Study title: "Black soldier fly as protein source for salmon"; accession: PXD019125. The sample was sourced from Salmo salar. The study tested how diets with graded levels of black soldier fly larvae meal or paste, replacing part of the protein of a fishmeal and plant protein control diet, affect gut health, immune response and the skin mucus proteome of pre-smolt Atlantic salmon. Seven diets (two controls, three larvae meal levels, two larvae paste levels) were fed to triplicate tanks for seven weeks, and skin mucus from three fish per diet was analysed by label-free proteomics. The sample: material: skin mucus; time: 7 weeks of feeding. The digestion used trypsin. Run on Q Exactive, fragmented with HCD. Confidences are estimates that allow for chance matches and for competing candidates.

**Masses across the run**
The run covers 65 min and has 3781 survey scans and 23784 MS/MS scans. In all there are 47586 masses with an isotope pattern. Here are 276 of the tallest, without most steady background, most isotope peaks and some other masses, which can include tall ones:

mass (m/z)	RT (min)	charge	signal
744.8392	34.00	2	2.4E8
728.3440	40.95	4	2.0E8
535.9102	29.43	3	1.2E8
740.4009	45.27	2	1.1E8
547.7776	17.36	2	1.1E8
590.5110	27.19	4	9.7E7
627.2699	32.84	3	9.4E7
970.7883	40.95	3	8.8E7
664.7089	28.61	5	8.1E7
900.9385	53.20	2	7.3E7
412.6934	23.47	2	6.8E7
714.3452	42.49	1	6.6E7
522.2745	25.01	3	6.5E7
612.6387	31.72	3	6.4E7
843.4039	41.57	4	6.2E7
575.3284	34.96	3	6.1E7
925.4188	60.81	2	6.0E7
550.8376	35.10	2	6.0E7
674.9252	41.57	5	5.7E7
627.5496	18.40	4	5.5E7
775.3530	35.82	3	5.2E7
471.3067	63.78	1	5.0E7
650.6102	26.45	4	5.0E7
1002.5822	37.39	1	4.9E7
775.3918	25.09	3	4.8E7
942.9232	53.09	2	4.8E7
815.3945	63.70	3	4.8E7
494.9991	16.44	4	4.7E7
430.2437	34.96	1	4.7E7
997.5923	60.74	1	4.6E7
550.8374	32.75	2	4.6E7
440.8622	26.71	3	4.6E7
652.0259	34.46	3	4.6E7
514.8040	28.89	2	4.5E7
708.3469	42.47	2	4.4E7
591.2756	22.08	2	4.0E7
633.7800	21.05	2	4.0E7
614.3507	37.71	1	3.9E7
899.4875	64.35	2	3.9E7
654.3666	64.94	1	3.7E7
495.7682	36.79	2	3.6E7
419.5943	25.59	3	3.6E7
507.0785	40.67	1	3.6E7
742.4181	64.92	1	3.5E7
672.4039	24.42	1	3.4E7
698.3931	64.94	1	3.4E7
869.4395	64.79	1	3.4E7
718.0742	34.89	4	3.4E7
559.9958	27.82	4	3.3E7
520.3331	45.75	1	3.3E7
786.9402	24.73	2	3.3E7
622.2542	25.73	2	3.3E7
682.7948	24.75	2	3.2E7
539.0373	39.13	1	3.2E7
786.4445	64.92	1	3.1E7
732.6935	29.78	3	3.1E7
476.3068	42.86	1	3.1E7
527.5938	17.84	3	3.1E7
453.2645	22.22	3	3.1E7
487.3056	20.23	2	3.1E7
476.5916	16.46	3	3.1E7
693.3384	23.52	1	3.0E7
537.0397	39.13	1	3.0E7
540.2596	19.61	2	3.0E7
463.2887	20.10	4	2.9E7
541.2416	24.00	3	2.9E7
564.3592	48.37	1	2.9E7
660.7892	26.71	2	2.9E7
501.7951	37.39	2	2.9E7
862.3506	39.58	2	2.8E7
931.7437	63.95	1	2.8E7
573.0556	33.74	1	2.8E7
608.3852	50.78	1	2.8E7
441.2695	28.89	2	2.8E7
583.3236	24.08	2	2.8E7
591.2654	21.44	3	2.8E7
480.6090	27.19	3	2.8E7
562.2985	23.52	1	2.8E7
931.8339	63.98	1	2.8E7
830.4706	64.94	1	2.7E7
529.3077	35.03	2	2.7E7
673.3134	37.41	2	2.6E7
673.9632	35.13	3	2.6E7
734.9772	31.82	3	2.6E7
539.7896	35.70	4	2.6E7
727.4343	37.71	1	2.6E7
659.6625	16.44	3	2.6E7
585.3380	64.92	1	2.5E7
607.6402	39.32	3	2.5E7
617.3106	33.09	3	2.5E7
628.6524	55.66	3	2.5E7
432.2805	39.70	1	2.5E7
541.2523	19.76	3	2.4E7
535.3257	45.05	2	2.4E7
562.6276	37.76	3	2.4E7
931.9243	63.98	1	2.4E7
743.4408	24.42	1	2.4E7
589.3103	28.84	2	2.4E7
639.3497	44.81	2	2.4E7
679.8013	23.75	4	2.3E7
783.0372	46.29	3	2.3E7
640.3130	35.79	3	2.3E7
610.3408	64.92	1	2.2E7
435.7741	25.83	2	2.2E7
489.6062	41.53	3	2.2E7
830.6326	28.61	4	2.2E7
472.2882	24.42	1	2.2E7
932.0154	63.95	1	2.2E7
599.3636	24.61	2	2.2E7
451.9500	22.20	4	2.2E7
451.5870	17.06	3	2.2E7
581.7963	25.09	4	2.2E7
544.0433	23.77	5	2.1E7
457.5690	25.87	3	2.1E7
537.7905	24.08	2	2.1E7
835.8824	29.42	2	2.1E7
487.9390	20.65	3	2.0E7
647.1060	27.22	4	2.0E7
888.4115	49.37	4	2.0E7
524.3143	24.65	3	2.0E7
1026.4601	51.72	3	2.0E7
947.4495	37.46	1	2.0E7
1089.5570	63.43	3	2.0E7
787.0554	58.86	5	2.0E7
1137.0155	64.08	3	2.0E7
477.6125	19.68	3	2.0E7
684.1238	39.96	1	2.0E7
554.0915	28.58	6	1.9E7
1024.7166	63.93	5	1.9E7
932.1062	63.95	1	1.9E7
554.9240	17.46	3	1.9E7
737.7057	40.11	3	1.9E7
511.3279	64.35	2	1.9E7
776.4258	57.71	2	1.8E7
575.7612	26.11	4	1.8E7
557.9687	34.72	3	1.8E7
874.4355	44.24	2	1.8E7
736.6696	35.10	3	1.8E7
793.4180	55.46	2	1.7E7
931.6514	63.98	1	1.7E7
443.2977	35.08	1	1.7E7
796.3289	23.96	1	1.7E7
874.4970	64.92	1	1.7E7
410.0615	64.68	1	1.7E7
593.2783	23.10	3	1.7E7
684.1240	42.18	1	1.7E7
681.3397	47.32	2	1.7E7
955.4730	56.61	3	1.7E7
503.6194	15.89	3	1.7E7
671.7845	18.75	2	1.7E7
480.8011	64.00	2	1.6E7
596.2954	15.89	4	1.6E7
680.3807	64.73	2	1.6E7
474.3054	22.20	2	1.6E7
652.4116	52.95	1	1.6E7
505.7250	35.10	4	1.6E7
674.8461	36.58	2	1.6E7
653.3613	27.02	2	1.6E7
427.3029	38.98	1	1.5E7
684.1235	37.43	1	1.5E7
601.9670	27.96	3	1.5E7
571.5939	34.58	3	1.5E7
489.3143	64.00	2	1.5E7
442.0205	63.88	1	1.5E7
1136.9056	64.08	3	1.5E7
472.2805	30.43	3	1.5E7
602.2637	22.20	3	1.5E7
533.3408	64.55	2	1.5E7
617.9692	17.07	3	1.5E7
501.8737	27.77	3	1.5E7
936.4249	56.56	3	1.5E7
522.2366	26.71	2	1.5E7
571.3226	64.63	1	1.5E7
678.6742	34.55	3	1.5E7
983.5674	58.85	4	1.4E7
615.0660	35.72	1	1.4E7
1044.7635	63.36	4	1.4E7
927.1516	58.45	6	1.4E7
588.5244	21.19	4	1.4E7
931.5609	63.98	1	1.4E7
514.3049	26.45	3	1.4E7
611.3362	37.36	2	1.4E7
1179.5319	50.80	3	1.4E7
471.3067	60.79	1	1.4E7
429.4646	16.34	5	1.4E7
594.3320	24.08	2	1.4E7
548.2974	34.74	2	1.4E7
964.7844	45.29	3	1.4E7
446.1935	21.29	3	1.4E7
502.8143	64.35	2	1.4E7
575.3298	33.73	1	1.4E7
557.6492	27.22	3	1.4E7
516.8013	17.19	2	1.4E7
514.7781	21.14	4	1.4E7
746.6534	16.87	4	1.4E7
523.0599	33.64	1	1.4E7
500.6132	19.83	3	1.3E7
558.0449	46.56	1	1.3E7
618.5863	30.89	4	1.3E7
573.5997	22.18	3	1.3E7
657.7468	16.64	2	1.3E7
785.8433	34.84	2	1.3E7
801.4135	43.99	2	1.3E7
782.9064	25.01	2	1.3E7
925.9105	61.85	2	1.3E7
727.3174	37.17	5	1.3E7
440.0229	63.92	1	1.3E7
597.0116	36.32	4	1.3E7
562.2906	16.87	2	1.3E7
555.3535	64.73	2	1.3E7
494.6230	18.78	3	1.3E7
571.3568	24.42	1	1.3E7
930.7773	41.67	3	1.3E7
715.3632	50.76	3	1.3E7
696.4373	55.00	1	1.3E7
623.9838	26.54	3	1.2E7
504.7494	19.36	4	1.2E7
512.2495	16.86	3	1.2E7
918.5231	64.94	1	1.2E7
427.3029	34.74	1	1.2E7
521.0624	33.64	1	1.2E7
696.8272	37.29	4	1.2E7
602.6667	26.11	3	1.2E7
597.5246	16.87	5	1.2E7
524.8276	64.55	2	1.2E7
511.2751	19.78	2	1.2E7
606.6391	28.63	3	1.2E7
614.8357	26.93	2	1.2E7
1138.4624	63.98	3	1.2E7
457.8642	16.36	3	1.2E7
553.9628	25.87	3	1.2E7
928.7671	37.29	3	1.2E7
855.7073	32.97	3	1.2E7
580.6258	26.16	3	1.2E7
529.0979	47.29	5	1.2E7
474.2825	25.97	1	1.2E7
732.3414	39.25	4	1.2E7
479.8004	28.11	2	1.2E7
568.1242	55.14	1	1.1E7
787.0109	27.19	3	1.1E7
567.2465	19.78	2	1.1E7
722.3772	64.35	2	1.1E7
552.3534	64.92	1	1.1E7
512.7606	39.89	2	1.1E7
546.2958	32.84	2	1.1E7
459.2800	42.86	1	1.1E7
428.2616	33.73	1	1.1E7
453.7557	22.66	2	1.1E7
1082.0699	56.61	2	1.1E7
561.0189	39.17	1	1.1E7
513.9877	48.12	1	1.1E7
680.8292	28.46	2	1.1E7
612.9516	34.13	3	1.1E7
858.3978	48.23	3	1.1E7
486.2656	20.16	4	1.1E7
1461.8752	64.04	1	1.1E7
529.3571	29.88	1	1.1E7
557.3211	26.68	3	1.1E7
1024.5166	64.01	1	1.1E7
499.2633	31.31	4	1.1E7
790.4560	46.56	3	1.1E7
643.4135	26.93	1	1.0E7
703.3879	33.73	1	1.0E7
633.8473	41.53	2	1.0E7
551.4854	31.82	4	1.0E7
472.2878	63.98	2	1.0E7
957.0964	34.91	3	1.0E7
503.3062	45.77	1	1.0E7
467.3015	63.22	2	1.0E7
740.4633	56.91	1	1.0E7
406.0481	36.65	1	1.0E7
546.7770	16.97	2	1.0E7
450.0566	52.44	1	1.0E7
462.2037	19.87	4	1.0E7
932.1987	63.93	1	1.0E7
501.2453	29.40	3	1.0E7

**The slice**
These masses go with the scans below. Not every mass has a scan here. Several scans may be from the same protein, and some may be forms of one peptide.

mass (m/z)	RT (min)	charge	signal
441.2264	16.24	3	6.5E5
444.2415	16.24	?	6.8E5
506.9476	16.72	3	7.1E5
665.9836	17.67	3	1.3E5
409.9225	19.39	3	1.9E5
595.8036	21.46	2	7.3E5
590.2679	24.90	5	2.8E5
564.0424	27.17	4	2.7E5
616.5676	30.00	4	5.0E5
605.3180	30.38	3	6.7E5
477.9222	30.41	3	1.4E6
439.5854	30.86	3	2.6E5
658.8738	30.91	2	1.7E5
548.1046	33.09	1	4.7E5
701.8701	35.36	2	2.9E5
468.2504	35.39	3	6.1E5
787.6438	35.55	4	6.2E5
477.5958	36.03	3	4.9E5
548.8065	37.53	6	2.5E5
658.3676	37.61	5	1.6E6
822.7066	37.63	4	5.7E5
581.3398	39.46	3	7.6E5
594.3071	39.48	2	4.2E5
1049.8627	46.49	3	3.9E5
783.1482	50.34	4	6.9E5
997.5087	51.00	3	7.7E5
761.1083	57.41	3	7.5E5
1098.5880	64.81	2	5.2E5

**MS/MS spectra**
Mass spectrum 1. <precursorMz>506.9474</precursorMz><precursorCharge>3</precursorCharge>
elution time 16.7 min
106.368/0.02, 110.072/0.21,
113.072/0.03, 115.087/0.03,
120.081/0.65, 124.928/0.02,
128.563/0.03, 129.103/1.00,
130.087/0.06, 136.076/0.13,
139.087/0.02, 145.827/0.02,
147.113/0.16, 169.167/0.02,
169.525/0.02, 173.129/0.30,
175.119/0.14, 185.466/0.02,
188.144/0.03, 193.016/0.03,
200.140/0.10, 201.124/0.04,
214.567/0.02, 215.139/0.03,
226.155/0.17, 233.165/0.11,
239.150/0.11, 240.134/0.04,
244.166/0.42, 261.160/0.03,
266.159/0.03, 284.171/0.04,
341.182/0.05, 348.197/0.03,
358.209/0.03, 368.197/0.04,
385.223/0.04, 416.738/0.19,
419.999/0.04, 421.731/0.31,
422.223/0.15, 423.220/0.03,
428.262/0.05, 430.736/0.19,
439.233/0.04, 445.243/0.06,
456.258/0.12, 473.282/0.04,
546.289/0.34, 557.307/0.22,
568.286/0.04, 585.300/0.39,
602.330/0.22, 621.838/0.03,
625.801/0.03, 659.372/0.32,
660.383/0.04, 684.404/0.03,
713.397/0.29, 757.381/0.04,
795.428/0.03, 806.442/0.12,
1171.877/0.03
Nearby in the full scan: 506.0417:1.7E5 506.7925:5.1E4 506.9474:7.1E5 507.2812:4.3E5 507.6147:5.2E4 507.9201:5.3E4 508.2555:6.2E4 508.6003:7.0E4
What it could be:
1. VREAEKFLTSNPK: near certain
From: Periplakin isoform X1 (LOC106596322, A0ABM3EL59)
Fragment annotation: 120.081 = imm F, 129.103 = y1-H2O, 130.087 = y1-NH3, 147.113 = y1, 215.139 = LT internal, 226.155 = y2-H2O, 233.165 = FL-CO internal, 239.150 = b2-NH3, 244.166 = y2, 261.160 = FL internal, 341.182 = y3-NH3, 348.197 = b6-H2O^2, 358.209 = y3, 368.197 = b3-NH3, 385.223 = b3, 421.731 = b7-H2O^2, 422.223 = b7-NH3^2, 428.262 = a4, 430.736 = b7^2, 439.233 = b4-NH3, 445.243 = y4, 456.258 = b4, 546.289 = y5, 557.307 = a5, 585.300 = b5, 659.372 = y6, 713.397 = b6, 806.442 = y7

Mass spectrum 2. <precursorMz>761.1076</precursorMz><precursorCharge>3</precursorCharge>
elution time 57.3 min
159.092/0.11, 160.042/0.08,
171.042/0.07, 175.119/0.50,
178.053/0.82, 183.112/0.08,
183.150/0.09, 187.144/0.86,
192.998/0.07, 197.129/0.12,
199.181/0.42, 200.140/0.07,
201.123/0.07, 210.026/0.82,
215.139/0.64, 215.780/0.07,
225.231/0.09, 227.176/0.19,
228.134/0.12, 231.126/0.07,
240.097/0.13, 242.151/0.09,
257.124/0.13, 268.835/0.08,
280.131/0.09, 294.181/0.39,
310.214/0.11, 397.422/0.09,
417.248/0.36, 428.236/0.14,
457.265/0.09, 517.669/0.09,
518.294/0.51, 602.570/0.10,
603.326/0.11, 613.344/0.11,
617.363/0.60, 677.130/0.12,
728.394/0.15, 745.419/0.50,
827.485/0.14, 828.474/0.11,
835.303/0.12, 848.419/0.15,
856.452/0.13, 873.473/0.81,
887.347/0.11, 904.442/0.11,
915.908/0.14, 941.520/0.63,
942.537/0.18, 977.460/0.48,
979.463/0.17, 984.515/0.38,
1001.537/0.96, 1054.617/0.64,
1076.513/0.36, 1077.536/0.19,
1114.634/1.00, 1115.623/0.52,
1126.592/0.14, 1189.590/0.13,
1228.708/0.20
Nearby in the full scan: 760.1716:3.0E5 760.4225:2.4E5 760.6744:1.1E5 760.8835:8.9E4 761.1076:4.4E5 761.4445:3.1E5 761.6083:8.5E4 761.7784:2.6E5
What it could be:
1. TLLEKELNILLQQQVTLER: near certain
From: a variant or close relative of Periplakin isoform X1 (LOC106596322, A0ABM3EL59)
Fragment annotation: 175.119 = y1, 183.112 = VT-H2O internal, 187.144 = a2, 197.129 = b2-H2O, 199.181 = LL-CO internal, 200.140 = LN-CO internal, 201.123 = VT internal, 215.139 = b2, 227.176 = LL internal, 228.134 = LN internal, 242.151 = LQ internal, 257.124 = QQ internal, 310.214 = b3-H2O, 417.248 = y3, 428.236 = y7-H2O^2, 457.265 = b4, 518.294 = y4, 617.363 = y5, 728.394 = y6-NH3, 745.419 = y6, 827.485 = b7, 856.452 = y7-NH3, 873.473 = y7, 941.520 = b8, 984.515 = y8-NH3, 1001.537 = y8, 1054.617 = b9, 1114.634 = y9

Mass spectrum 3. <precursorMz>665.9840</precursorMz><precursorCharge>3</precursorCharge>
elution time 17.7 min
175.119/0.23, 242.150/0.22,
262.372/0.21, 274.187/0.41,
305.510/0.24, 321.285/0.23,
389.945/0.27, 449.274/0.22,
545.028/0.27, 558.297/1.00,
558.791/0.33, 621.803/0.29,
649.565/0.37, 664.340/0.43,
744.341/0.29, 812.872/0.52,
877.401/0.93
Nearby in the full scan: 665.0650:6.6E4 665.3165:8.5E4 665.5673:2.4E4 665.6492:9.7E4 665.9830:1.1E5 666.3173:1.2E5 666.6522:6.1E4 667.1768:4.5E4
What it could be:
1. LQEHC[Carbamidomethyl]PDIERQEGEVR at M+1: very likely
From: Periplakin isoform X1 (LOC106596322, A0ABM3EL59)
Fragment annotation: 175.119 = y1, 242.150 = b2, 274.187 = y2, 558.297 = y9^2, 664.340 = y11^2, 744.341 = y12^2, 812.872 = y13^2, 877.401 = y14^2

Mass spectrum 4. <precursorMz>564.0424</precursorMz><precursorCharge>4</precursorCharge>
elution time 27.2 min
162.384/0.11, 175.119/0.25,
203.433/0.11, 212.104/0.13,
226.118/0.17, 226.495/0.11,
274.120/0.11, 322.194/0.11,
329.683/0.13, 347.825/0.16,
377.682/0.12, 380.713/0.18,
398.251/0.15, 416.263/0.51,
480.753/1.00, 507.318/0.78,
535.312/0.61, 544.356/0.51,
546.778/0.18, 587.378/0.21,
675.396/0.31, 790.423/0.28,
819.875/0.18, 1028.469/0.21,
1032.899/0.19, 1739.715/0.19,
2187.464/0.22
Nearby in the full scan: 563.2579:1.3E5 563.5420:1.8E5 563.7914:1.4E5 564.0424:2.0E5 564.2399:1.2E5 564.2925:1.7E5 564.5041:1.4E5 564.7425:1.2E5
What it could be:
1. RLQHPQAEMIEQDMKQLR at M+2: near certain
From: Periplakin isoform X1 (LOC106596322, A0ABM3EL59)
Fragment annotation: 175.119 = y1, 226.118 = PQ internal, 380.713 = b6^2, 398.251 = b3, 416.263 = y3, 480.753 = b8^2, 507.318 = a4, 535.312 = b4, 544.356 = y4, 675.396 = y5, 790.423 = y6

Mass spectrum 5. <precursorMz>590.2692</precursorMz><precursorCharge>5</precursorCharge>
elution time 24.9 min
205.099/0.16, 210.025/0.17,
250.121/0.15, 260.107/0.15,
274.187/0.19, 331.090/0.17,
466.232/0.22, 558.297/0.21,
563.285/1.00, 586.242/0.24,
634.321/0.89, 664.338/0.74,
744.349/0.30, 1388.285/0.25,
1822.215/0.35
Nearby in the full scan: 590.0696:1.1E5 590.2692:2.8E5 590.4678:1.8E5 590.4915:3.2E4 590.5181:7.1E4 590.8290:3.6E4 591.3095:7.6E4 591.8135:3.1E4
What it could be:
1. GSC[Carbamidomethyl]DTMATKLQEHC[Carbamidomethyl]PDIERQEGEVR at M+1: toss-up
From: Periplakin isoform X1 (LOC106596322, A0ABM3EL59), if the peptide is right
Fragment annotation: 274.187 = y2, 558.297 = y9^2, 664.338 = y11^2, 744.349 = y12^2

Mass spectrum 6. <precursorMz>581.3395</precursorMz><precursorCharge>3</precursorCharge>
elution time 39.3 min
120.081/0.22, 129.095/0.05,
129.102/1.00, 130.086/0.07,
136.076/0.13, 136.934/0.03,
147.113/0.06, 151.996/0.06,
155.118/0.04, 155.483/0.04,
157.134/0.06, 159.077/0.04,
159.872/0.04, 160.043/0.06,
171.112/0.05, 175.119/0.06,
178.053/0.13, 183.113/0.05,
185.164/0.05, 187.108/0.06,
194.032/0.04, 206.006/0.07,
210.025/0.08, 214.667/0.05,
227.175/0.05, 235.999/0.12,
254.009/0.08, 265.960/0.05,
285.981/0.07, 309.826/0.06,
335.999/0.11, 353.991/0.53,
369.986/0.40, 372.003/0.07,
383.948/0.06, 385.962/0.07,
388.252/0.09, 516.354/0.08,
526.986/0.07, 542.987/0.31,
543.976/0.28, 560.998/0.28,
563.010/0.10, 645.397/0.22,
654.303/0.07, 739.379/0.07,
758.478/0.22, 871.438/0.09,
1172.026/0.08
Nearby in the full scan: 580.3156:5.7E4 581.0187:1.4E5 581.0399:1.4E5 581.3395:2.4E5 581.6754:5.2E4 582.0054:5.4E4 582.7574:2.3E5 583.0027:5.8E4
What it could be:
1. KAPSSELSALIEKLQK: very likely
From: Periplakin isoform X1 (LOC106596322, A0ABM3EL59)
Fragment annotation: 129.102 = y1-H2O, 130.086 = y1-NH3, 147.113 = y1, 183.113 = b2-NH3, 388.252 = y3, 516.354 = y4, 645.397 = y5, 758.478 = y6, 871.438 = b9

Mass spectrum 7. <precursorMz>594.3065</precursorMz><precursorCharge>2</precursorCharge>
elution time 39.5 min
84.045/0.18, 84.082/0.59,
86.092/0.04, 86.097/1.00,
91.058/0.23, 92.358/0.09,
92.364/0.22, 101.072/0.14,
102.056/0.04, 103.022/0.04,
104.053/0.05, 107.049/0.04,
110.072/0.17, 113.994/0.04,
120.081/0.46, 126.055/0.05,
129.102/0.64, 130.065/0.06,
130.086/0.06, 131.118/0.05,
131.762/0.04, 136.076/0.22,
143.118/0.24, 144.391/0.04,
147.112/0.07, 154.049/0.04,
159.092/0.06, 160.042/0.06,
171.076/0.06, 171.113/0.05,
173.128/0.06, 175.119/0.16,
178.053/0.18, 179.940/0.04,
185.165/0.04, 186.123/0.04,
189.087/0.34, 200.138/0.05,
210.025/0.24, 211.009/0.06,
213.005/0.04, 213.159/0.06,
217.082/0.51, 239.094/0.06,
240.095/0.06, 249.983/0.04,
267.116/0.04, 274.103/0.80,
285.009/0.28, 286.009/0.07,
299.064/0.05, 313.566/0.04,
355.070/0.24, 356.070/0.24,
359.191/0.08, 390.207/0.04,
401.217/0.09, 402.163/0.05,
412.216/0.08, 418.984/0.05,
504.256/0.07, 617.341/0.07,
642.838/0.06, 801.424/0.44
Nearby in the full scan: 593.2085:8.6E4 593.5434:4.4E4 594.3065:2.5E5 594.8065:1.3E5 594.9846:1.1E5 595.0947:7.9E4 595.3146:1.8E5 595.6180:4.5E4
What it could be:
1. SEGLPSINWGK: near certain
From: Periplakin isoform X1 (LOC106596322, A0ABM3EL59)
Fragment annotation: 84.045 = imm E-H2O, 84.082 = imm K-NH3, 86.097 = imm L/I, 102.056 = imm E, 129.102 = y1-H2O, 130.086 = y1-NH3, 147.112 = y1, 159.092 = imm W, 186.123 = y2-H2O, 189.087 = a2, 217.082 = b2, 274.103 = b3, 401.217 = y7^2, 412.216 = PSIN internal, 504.256 = y4, 617.341 = y5, 801.424 = y7

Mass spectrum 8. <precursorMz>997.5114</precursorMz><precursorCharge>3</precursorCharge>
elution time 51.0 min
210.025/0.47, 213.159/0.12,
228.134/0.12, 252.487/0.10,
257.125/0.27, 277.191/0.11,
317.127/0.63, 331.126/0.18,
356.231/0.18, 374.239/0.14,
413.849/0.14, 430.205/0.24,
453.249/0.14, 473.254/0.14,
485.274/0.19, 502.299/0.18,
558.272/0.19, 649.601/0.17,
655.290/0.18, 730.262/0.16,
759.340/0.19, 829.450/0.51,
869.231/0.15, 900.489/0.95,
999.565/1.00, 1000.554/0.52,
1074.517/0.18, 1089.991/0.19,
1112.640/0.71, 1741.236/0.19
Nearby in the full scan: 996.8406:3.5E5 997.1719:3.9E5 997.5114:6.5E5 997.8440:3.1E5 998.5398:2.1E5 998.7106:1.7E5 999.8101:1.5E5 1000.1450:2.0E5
What it could be:
1. MANLQFAQGLMNQQSDVIVANNVQQVK at M+2: very likely
From: Periplakin isoform X1 (LOC106596322, A0ABM3EL59)
Fragment annotation: 213.159 = VI internal, 228.134 = NL internal, 257.125 = QQ internal, 317.127 = b3, 331.126 = QSD internal, 356.231 = y3-H2O, 374.239 = y3, 485.274 = y4-NH3, 502.299 = y4, 558.272 = b5, 759.340 = b7-NH3, 829.450 = y7, 900.489 = y8, 999.565 = y9, 1112.640 = y10

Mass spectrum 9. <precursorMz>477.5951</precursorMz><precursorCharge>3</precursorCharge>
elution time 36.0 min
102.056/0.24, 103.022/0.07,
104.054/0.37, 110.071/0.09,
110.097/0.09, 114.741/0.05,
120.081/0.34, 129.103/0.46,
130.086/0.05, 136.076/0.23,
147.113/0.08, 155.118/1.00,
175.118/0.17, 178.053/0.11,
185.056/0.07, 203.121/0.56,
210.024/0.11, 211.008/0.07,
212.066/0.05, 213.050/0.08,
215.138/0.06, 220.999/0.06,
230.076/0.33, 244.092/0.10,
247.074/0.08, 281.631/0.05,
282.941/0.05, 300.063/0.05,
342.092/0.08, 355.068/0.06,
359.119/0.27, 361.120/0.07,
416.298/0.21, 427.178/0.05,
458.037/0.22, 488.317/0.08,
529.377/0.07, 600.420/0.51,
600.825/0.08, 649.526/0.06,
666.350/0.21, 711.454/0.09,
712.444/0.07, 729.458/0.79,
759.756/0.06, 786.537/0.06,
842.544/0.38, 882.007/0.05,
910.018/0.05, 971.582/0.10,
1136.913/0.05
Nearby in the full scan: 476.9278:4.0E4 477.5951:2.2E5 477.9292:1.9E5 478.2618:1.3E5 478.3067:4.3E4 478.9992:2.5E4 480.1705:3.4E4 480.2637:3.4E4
What it could be:
1. VMDNELEALRLK: near certain
From: Periplakin isoform X1 (LOC106596322, A0ABM3EL59)
Fragment annotation: 102.056 = imm E, 104.054 = imm M, 129.103 = y1-H2O, 130.086 = y1-NH3, 147.113 = y1, 203.121 = a2, 230.076 = DN internal, 244.092 = NE internal, 247.074 = MD internal, 359.119 = DNE internal, 416.298 = y3, 529.377 = y4, 600.420 = y5, 600.825 = y10^2, 666.350 = y11^2, 711.454 = y6-H2O, 712.444 = y6-NH3, 729.458 = y6, 842.544 = y7, 971.582 = y8

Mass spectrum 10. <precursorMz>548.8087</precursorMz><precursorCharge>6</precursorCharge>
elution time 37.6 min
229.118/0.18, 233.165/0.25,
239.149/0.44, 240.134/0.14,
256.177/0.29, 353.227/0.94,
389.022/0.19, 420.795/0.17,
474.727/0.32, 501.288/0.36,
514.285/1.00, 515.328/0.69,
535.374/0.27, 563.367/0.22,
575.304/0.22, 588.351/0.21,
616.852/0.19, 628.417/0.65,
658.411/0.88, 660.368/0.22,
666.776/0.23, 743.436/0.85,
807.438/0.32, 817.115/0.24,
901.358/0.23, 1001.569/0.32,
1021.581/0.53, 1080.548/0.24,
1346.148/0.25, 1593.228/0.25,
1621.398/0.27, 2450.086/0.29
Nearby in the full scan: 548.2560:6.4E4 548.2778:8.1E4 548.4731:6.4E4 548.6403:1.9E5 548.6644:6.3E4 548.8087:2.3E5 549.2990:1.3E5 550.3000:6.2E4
What it could be:
1. VRPPLEQTRPLQDSADRLQDVKDIAAVVR at M+2: toss-up
From: Periplakin isoform X1 (LOC106596322, A0ABM3EL59), if the peptide is right
Fragment annotation: 239.149 = b2-NH3, 256.177 = b2, 353.227 = b3, 515.328 = y5, 535.374 = a5, 563.367 = b5, 628.417 = y6, 743.436 = y7

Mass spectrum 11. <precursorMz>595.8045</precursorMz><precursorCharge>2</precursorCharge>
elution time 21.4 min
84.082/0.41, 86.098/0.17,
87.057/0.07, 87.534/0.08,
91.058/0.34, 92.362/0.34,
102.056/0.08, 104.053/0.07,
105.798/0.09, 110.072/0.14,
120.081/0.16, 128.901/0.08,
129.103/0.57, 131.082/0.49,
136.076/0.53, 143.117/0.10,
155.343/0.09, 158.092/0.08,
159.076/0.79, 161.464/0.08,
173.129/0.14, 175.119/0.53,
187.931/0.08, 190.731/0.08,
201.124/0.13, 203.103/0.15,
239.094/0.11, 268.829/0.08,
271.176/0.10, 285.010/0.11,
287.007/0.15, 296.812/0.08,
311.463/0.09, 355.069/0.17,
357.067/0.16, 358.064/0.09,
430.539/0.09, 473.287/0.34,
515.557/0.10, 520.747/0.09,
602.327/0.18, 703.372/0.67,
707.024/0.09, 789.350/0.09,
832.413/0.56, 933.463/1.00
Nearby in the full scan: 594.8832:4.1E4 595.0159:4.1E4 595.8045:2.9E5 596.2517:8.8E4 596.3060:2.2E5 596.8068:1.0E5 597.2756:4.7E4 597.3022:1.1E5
What it could be:
1. SAVTETEANLR: near certain
From: Periplakin isoform X1 (LOC106596322, A0ABM3EL59)
Fragment annotation: 86.098 = imm L/I, 87.057 = imm N, 102.056 = imm E, 131.082 = a2, 158.092 = y1-NH3, 159.076 = b2, 173.129 = VT-CO internal, 175.119 = y1, 201.124 = VT internal, 271.176 = y2-NH3, 473.287 = y4, 602.327 = y5, 703.372 = y6, 832.413 = y7, 933.463 = y8

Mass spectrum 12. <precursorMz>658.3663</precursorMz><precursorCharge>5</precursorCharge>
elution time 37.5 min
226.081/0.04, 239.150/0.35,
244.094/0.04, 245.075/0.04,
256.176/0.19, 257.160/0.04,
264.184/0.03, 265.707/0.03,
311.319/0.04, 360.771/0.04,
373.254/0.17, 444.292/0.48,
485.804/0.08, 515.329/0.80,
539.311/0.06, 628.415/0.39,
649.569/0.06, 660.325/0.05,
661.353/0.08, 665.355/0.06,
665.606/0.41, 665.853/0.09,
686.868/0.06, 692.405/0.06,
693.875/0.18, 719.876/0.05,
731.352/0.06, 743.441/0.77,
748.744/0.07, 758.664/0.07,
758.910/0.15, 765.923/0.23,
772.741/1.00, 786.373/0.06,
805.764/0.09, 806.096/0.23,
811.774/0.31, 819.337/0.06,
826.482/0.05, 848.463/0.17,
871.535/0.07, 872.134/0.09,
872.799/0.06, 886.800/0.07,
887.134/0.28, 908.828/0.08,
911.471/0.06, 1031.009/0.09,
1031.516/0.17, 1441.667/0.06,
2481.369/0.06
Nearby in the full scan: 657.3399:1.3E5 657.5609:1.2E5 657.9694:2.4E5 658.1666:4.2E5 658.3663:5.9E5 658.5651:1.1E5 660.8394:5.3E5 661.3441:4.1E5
What it could be:
1. VRPPLEQTRPLQDSADRLQDVKDIAAVVR at M+2: very likely
From: Periplakin isoform X1 (LOC106596322, A0ABM3EL59)
Fragment annotation: 239.150 = b2-NH3, 244.094 = QD internal, 256.176 = b2, 257.160 = y2-NH3, 373.254 = y3, 444.292 = y4, 485.804 = y9^2, 515.329 = y5, 539.311 = b9^2, 628.415 = y6, 692.405 = b6, 743.441 = y7, 765.923 = b13^2, 772.741 = b20^3, 805.764 = b21^3, 806.096 = b21^3 M+1, 848.463 = b22^3, 871.535 = y8, 886.800 = b23^3, 887.134 = b23^3 M+1

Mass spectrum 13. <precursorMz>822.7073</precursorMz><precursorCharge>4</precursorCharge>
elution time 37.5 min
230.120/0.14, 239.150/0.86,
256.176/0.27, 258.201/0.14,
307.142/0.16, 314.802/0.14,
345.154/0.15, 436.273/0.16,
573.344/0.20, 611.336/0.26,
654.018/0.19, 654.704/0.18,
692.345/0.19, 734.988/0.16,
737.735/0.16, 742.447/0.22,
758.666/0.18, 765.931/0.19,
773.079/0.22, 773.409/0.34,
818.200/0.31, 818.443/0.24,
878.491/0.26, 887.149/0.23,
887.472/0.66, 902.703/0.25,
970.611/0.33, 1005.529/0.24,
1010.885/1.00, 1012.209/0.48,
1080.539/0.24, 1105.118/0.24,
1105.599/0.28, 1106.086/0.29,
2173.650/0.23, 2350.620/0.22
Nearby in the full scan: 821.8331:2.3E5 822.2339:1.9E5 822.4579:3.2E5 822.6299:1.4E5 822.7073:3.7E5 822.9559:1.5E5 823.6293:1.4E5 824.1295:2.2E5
What it could be:
1. VRPPLEQTRPLQDSADRLQDVKDIAAVVR at M+2: toss-up
From: Periplakin isoform X1 (LOC106596322, A0ABM3EL59), if the peptide is right
Fragment annotation: 239.150 = b2-NH3, 256.176 = b2, 436.273 = y8^2, 654.018 = b17^3, 765.931 = b13^2, 878.491 = y16^2, 970.611 = y9, 1010.885 = y27^3, 1105.118 = y20^2

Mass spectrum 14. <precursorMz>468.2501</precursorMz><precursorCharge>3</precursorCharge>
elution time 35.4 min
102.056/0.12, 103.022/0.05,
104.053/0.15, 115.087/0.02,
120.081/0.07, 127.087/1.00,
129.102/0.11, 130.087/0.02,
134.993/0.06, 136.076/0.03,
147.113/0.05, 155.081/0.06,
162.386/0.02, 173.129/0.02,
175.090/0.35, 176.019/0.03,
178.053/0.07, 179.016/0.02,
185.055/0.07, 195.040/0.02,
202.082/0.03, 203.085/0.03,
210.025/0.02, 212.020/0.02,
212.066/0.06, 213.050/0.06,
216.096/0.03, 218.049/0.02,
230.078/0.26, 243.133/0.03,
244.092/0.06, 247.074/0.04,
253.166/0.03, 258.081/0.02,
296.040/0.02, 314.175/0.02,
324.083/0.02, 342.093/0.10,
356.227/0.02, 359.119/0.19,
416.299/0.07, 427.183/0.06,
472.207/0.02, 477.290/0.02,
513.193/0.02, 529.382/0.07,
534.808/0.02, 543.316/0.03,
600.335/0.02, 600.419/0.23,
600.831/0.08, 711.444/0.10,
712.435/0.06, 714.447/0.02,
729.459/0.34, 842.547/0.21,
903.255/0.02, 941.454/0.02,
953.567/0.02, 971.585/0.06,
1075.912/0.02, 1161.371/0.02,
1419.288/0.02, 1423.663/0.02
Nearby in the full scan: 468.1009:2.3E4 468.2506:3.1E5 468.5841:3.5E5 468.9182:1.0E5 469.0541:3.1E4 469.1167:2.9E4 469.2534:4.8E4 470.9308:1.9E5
What it could be:
1. AMDNELEALRLK: near certain
From: a variant or close relative of Periplakin isoform X1 (LOC106596322, A0ABM3EL59)
Fragment annotation: 102.056 = imm E, 104.053 = imm M, 129.102 = y1-H2O, 130.087 = y1-NH3, 147.113 = y1, 175.090 = a2, 203.085 = b2, 356.227 = y6-H2O^2, 359.119 = DNE internal, 416.299 = y3, 472.207 = DNEL internal, 477.290 = y8-H2O^2, 529.382 = y4, 534.808 = y9-NH3^2, 543.316 = y9^2, 600.419 = y5, 600.831 = y10^2, 711.444 = y6-H2O, 712.435 = y6-NH3, 729.459 = y6, 842.547 = y7, 953.567 = y8-H2O, 971.585 = y8

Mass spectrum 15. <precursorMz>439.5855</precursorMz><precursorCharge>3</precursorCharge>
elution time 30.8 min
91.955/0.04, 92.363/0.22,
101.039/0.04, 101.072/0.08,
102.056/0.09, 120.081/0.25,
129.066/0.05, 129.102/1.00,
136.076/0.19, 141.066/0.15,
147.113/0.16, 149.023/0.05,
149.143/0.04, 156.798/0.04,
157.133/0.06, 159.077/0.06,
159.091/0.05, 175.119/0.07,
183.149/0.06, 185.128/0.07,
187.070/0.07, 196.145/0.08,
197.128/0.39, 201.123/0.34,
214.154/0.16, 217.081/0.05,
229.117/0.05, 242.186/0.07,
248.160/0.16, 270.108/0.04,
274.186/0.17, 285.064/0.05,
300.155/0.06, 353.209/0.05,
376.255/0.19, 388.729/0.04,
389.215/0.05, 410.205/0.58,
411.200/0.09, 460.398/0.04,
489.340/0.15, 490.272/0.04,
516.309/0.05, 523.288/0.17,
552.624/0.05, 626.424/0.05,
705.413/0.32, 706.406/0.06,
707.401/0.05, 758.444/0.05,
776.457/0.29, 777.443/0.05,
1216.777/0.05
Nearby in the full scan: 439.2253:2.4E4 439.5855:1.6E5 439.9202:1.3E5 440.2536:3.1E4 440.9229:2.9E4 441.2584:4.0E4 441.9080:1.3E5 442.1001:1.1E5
What it could be:
1. QLADIASELKTK: near certain
From: Periplakin isoform X1 (LOC106596322, A0ABM3EL59)
Fragment annotation: 101.072 = a1, 102.056 = imm E, 129.102 = y1-H2O, 147.113 = y1, 214.154 = a2, 248.160 = y2, 300.155 = LAD internal, 353.209 = y6^2, 376.255 = y3, 388.729 = y7^2, 410.205 = b4-H2O, 489.340 = y4, 523.288 = b5-H2O, 705.413 = y6, 758.444 = y7-H2O, 776.457 = y7

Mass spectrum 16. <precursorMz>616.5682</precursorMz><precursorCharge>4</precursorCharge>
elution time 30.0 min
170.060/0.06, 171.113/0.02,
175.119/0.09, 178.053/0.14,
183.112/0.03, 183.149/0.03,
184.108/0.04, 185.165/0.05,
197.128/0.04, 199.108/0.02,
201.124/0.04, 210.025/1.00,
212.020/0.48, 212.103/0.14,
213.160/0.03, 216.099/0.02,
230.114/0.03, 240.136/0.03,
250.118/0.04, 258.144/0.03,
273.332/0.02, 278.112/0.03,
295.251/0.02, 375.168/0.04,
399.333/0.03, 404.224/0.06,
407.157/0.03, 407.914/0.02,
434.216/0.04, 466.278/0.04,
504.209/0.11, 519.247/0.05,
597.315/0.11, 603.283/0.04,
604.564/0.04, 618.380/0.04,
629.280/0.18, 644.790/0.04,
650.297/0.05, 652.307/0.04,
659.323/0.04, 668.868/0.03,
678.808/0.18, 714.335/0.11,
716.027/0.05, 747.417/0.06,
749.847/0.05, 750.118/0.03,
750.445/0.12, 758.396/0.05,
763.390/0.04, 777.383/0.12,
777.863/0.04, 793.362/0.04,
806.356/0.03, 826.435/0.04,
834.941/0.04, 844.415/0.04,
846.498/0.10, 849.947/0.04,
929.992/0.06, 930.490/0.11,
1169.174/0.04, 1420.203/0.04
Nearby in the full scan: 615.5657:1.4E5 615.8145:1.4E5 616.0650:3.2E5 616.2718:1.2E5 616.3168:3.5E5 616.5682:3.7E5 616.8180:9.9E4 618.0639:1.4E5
What it could be:
1. VPNYEPTEKDNLSQVETKLEK at M+2: very likely
From: Periplakin isoform X1 (LOC106596322, A0ABM3EL59)
Fragment annotation: 197.128 = b2, 258.144 = y2-H2O, 603.283 = b5, 618.380 = y5, 747.417 = y6, 846.498 = y7, 929.992 = y16^2, 930.490 = y16^2 M+1

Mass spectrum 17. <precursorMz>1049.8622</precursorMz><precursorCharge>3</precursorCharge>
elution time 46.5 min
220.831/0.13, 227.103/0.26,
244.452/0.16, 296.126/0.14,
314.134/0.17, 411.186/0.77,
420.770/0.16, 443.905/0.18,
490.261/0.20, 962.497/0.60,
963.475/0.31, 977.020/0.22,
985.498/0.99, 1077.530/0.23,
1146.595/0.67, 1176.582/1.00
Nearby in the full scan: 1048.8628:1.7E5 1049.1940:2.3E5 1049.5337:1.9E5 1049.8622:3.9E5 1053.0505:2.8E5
What it could be:
1. KLTAPGAC[Carbamidomethyl]FMVPPTDPESVALSNSLASQQK at M+3: toss-up
From: Periplakin isoform X1 (LOC106596322, A0ABM3EL59), if the peptide is right
Fragment annotation: 227.103 = PE internal, 296.126 = PTD-H2O internal, 314.134 = PTD internal, 411.186 = PPTD internal, 490.261 = y4, 962.497 = y9, 1077.530 = b10, 1146.595 = y11, 1176.582 = b11

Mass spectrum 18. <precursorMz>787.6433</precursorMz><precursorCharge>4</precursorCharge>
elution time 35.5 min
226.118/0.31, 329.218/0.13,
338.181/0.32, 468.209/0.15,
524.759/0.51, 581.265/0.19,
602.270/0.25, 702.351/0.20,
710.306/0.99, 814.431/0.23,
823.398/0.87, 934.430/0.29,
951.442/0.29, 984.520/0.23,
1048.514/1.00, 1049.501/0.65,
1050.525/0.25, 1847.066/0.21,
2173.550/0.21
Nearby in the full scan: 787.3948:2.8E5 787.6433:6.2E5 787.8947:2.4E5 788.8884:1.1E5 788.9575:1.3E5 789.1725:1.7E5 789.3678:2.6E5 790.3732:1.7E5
What it could be:
1. SKEQEVITEEEVIKVQNDPQLENEYR at M+1: very likely
From: Periplakin isoform X1 (LOC106596322, A0ABM3EL59)
Fragment annotation: 226.118 = PQ internal, 338.181 = y2, 524.759 = y8^2, 581.265 = y4, 602.270 = b5, 710.306 = y5, 814.431 = b7, 823.398 = y6, 934.430 = y7-NH3, 951.442 = y7, 1048.514 = y8

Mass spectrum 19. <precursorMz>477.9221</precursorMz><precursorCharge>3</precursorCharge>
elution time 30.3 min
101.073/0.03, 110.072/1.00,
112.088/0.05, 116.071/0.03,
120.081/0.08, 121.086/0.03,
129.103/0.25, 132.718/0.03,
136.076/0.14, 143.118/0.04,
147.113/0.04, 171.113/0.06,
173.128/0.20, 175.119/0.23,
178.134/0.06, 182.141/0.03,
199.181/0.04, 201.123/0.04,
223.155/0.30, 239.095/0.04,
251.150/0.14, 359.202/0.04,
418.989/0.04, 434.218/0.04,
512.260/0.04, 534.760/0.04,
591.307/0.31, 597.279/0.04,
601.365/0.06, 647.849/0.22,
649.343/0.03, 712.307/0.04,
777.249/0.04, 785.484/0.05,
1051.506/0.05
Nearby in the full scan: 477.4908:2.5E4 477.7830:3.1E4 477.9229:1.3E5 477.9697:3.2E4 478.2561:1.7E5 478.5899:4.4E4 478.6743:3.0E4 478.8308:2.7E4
What it could be:
1. HLLSLRDYMQR: near certain
From: Periplakin isoform X1 (LOC106596322, A0ABM3EL59)
Fragment annotation: 110.072 = imm H, 112.088 = imm R-NH3, 136.076 = imm Y, 173.128 = LS-CO internal, 175.119 = y1, 201.123 = LS internal, 223.155 = a2, 251.150 = b2, 434.218 = y3, 534.760 = y8^2, 591.307 = y9^2, 597.279 = y4, 647.849 = y10^2, 712.307 = y5, 1051.506 = y8-NH3

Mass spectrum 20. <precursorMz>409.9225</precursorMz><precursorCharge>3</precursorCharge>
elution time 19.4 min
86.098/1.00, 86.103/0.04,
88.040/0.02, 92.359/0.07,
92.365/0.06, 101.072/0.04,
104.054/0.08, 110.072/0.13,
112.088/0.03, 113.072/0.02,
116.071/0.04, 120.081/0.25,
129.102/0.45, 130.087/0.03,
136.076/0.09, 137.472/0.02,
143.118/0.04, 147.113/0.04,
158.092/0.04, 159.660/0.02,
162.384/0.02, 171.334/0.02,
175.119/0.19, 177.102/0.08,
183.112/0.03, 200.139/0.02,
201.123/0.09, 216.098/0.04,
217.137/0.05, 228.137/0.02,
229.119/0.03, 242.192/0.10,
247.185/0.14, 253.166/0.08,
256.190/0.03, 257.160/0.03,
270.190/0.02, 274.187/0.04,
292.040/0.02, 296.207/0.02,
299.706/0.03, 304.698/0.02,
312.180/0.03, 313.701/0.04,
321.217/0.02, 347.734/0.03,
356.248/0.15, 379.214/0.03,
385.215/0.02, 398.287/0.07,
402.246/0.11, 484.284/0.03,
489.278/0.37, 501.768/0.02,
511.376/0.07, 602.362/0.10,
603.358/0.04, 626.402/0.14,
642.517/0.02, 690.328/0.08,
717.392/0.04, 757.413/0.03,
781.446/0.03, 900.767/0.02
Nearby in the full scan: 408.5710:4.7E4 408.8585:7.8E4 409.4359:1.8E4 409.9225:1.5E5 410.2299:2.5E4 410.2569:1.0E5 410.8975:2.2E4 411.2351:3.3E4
What it could be:
1. LRKIDLSQVR: near certain
From: Periplakin isoform X1 (LOC106596322, A0ABM3EL59)
Fragment annotation: 86.098 = imm L/I, 88.040 = imm D, 101.072 = imm Q, 112.088 = imm R-NH3, 158.092 = y1-NH3, 175.119 = y1, 183.112 = LS-H2O internal, 200.139 = QV-CO internal, 201.123 = LS internal, 216.098 = SQ internal, 228.137 = QV internal, 229.119 = ID internal, 247.185 = b4-H2O^2, 253.166 = b2-NH3, 256.190 = b4^2, 257.160 = y2-NH3, 270.190 = b2, 274.187 = y2, 304.698 = b5-H2O^2, 313.701 = b5^2, 385.215 = y3-NH3, 398.287 = b3, 402.246 = y3, 489.278 = y4, 511.376 = b4, 602.362 = y5, 626.402 = b5, 717.392 = y6

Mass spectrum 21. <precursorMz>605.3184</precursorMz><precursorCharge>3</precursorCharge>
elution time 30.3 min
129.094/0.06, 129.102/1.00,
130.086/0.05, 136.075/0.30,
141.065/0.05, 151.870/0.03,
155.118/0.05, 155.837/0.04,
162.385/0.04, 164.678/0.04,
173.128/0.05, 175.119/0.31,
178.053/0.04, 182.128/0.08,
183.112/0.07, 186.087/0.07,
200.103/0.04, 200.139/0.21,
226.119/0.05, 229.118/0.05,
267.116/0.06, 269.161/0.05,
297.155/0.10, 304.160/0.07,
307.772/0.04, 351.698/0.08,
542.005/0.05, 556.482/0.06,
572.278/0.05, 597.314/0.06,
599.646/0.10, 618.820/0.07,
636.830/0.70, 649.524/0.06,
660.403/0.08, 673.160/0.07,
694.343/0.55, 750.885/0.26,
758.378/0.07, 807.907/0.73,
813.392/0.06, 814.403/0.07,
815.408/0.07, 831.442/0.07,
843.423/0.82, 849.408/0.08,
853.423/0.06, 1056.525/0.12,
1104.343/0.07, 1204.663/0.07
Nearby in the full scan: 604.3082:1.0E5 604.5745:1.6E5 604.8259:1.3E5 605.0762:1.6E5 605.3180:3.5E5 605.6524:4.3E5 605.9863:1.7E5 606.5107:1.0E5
What it could be:
1. KANLDAQLEELERER: near certain
From: Periplakin isoform X1 (LOC106596322, A0ABM3EL59)
Fragment annotation: 175.119 = y1, 182.128 = b2-H2O, 183.112 = b2-NH3, 186.087 = AN internal, 200.103 = AQ internal, 200.139 = b2, 229.118 = LD internal, 297.155 = b3-NH3, 304.160 = y2, 351.698 = y5^2, 572.278 = y4-NH3, 599.646 = precursor-NH3^3, 636.830 = y10^2, 694.343 = y11^2, 750.885 = y12^2, 807.907 = y13^2, 814.403 = y6-NH3, 843.423 = y14^2, 1056.525 = y8-NH3

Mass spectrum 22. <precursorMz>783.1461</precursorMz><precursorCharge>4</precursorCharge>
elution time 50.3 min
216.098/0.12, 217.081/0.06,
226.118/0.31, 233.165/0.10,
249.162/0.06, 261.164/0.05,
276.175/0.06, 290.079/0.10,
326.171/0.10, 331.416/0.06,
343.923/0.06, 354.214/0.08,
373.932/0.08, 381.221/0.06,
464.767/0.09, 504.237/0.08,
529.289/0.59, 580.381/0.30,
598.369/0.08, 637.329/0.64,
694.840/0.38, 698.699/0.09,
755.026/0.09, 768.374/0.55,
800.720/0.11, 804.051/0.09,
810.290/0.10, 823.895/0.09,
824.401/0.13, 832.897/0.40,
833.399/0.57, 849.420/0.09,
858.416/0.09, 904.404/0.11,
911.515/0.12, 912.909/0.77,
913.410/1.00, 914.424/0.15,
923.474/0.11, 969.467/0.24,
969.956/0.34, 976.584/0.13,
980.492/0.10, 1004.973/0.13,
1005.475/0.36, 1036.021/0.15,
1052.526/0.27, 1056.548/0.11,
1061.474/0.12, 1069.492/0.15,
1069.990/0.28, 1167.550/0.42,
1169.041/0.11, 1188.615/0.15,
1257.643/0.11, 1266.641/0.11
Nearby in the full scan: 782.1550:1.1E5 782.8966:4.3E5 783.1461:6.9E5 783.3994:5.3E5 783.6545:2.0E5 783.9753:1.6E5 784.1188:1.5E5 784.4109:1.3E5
What it could be:
1. NTPQKLLPVEALC[Carbamidomethyl]EFDTDEGQILRGER at M+1: very likely
2. N[Deamidated]TPQKLLPVEALC[Carbamidomethyl]EFDTDEGQILRGER: long shot
From: Periplakin isoform X1 (LOC106596322, A0ABM3EL59)
Fragment annotation, taking the likeliest candidate: 216.098 = b2, 217.081 = DT internal, 226.118 = PQ internal, 290.079 = C[Carbamidomethyl]E internal, 326.171 = PVE internal, 354.214 = PQK internal, 464.767 = y8^2, 529.289 = y9^2, 580.381 = PQKLL internal, 637.329 = y11^2, 694.840 = y12^2, 768.374 = y13^2, 823.895 = y14-H2O^2, 824.401 = y14-H2O^2 M+1, 832.897 = y14^2, 833.399 = y14^2 M+1, 904.404 = y15-NH3^2, 911.515 = y8-NH3, 912.909 = y15^2, 913.410 = y15^2 M+1, 923.474 = b24^3, 1004.973 = y17^2, 1005.475 = y17^2 M+1, 1069.492 = y18^2, 1069.990 = y18^2 M+1, 1167.550 = y20^2

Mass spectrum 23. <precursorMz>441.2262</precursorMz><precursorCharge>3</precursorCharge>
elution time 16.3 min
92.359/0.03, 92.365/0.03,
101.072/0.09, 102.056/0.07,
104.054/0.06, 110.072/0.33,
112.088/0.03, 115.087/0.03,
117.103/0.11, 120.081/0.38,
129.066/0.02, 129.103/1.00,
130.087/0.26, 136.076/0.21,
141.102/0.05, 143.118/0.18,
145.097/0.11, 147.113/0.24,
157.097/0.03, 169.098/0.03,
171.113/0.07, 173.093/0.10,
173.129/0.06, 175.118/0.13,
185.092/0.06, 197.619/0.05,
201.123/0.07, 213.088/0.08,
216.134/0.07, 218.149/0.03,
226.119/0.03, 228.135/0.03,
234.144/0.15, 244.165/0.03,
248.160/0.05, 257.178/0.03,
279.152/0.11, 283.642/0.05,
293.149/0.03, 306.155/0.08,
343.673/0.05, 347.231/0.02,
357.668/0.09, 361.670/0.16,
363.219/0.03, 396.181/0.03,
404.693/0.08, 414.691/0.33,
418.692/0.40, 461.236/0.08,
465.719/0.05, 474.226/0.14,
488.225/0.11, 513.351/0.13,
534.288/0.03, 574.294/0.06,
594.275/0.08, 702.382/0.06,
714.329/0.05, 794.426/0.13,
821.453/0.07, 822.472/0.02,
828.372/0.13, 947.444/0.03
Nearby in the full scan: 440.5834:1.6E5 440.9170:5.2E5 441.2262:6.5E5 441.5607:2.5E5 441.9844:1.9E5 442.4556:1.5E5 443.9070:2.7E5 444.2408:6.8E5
What it could be:
1. HRQYENFISK: near certain
From: Periplakin isoform X1 (LOC106596322, A0ABM3EL59)
Fragment annotation: 101.072 = imm Q, 102.056 = imm E, 110.072 = imm H, 112.088 = imm R-NH3, 120.081 = imm F, 129.103 = y1-H2O, 130.087 = y1-NH3, 136.076 = imm Y, 147.113 = y1, 216.134 = y2-H2O, 234.144 = y2, 293.149 = b4^2, 347.231 = y3, 357.668 = b5^2, 414.691 = b6^2, 488.225 = b7^2, 714.329 = b5, 828.372 = b6

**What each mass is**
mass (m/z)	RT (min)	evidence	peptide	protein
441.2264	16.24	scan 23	HRQYENFISK	Periplakin isoform X1 (A0ABM3EL59)
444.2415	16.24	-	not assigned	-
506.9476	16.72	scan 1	VREAEKFLTSNPK	Periplakin isoform X1 (A0ABM3EL59)
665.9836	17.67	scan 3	LQEHC[Carbamidomethyl]PDIERQEGEVR at M+1	Periplakin isoform X1 (A0ABM3EL59)
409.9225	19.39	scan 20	LRKIDLSQVR	Periplakin isoform X1 (A0ABM3EL59)
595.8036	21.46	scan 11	SAVTETEANLR	Periplakin isoform X1 (A0ABM3EL59)
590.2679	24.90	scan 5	GSC[Carbamidomethyl]DTMATKLQEHC[Carbamidomethyl]PDIERQEGEVR at M+1 (uncertain)	Periplakin isoform X1 (A0ABM3EL59), if the peptide is right
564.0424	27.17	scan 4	RLQHPQAEMIEQDMKQLR at M+2	Periplakin isoform X1 (A0ABM3EL59)
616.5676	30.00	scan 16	VPNYEPTEKDNLSQVETKLEK at M+2	Periplakin isoform X1 (A0ABM3EL59)
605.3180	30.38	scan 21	KANLDAQLEELERER	Periplakin isoform X1 (A0ABM3EL59)
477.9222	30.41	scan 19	HLLSLRDYMQR	Periplakin isoform X1 (A0ABM3EL59)
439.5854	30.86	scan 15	QLADIASELKTK	Periplakin isoform X1 (A0ABM3EL59)
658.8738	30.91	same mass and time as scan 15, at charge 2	QLADIASELKTK	Periplakin isoform X1 (A0ABM3EL59)
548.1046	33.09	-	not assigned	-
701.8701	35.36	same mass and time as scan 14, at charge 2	AMDNELEALRLK	a variant or close relative of Periplakin isoform X1 (A0ABM3EL59)
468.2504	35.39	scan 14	AMDNELEALRLK	a variant or close relative of Periplakin isoform X1 (A0ABM3EL59)
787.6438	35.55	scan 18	SKEQEVITEEEVIKVQNDPQLENEYR at M+1	Periplakin isoform X1 (A0ABM3EL59)
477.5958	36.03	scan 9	VMDNELEALRLK	Periplakin isoform X1 (A0ABM3EL59)
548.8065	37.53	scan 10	VRPPLEQTRPLQDSADRLQDVKDIAAVVR at M+2 (uncertain)	Periplakin isoform X1 (A0ABM3EL59), if the peptide is right
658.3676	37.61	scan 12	VRPPLEQTRPLQDSADRLQDVKDIAAVVR at M+2	Periplakin isoform X1 (A0ABM3EL59)
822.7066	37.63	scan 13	VRPPLEQTRPLQDSADRLQDVKDIAAVVR at M+2 (uncertain)	Periplakin isoform X1 (A0ABM3EL59), if the peptide is right
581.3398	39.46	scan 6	KAPSSELSALIEKLQK	Periplakin isoform X1 (A0ABM3EL59)
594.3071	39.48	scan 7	SEGLPSINWGK	Periplakin isoform X1 (A0ABM3EL59)
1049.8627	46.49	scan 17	KLTAPGAC[Carbamidomethyl]FMVPPTDPESVALSNSLASQQK at M+3 (uncertain)	Periplakin isoform X1 (A0ABM3EL59), if the peptide is right
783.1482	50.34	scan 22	NTPQKLLPVEALC[Carbamidomethyl]EFDTDEGQILRGER at M+1	Periplakin isoform X1 (A0ABM3EL59)
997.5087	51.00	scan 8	MANLQFAQGLMNQQSDVIVANNVQQVK at M+2	Periplakin isoform X1 (A0ABM3EL59)
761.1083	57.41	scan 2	TLLEKELNILLQQQVTLER	a variant or close relative of Periplakin isoform X1 (A0ABM3EL59)
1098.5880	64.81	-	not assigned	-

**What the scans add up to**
- Scans 1, 2, 3, 4, 6, 7, 8, 9, 11, 12, 14, 15, 16, 18, 19, 20, 21, 22 and 23: 19 peptides of Periplakin isoform X1 (LOC106596322, A0ABM3EL59) or of its close relatives. Scans 5, 10, 13 and 17 may belong here too.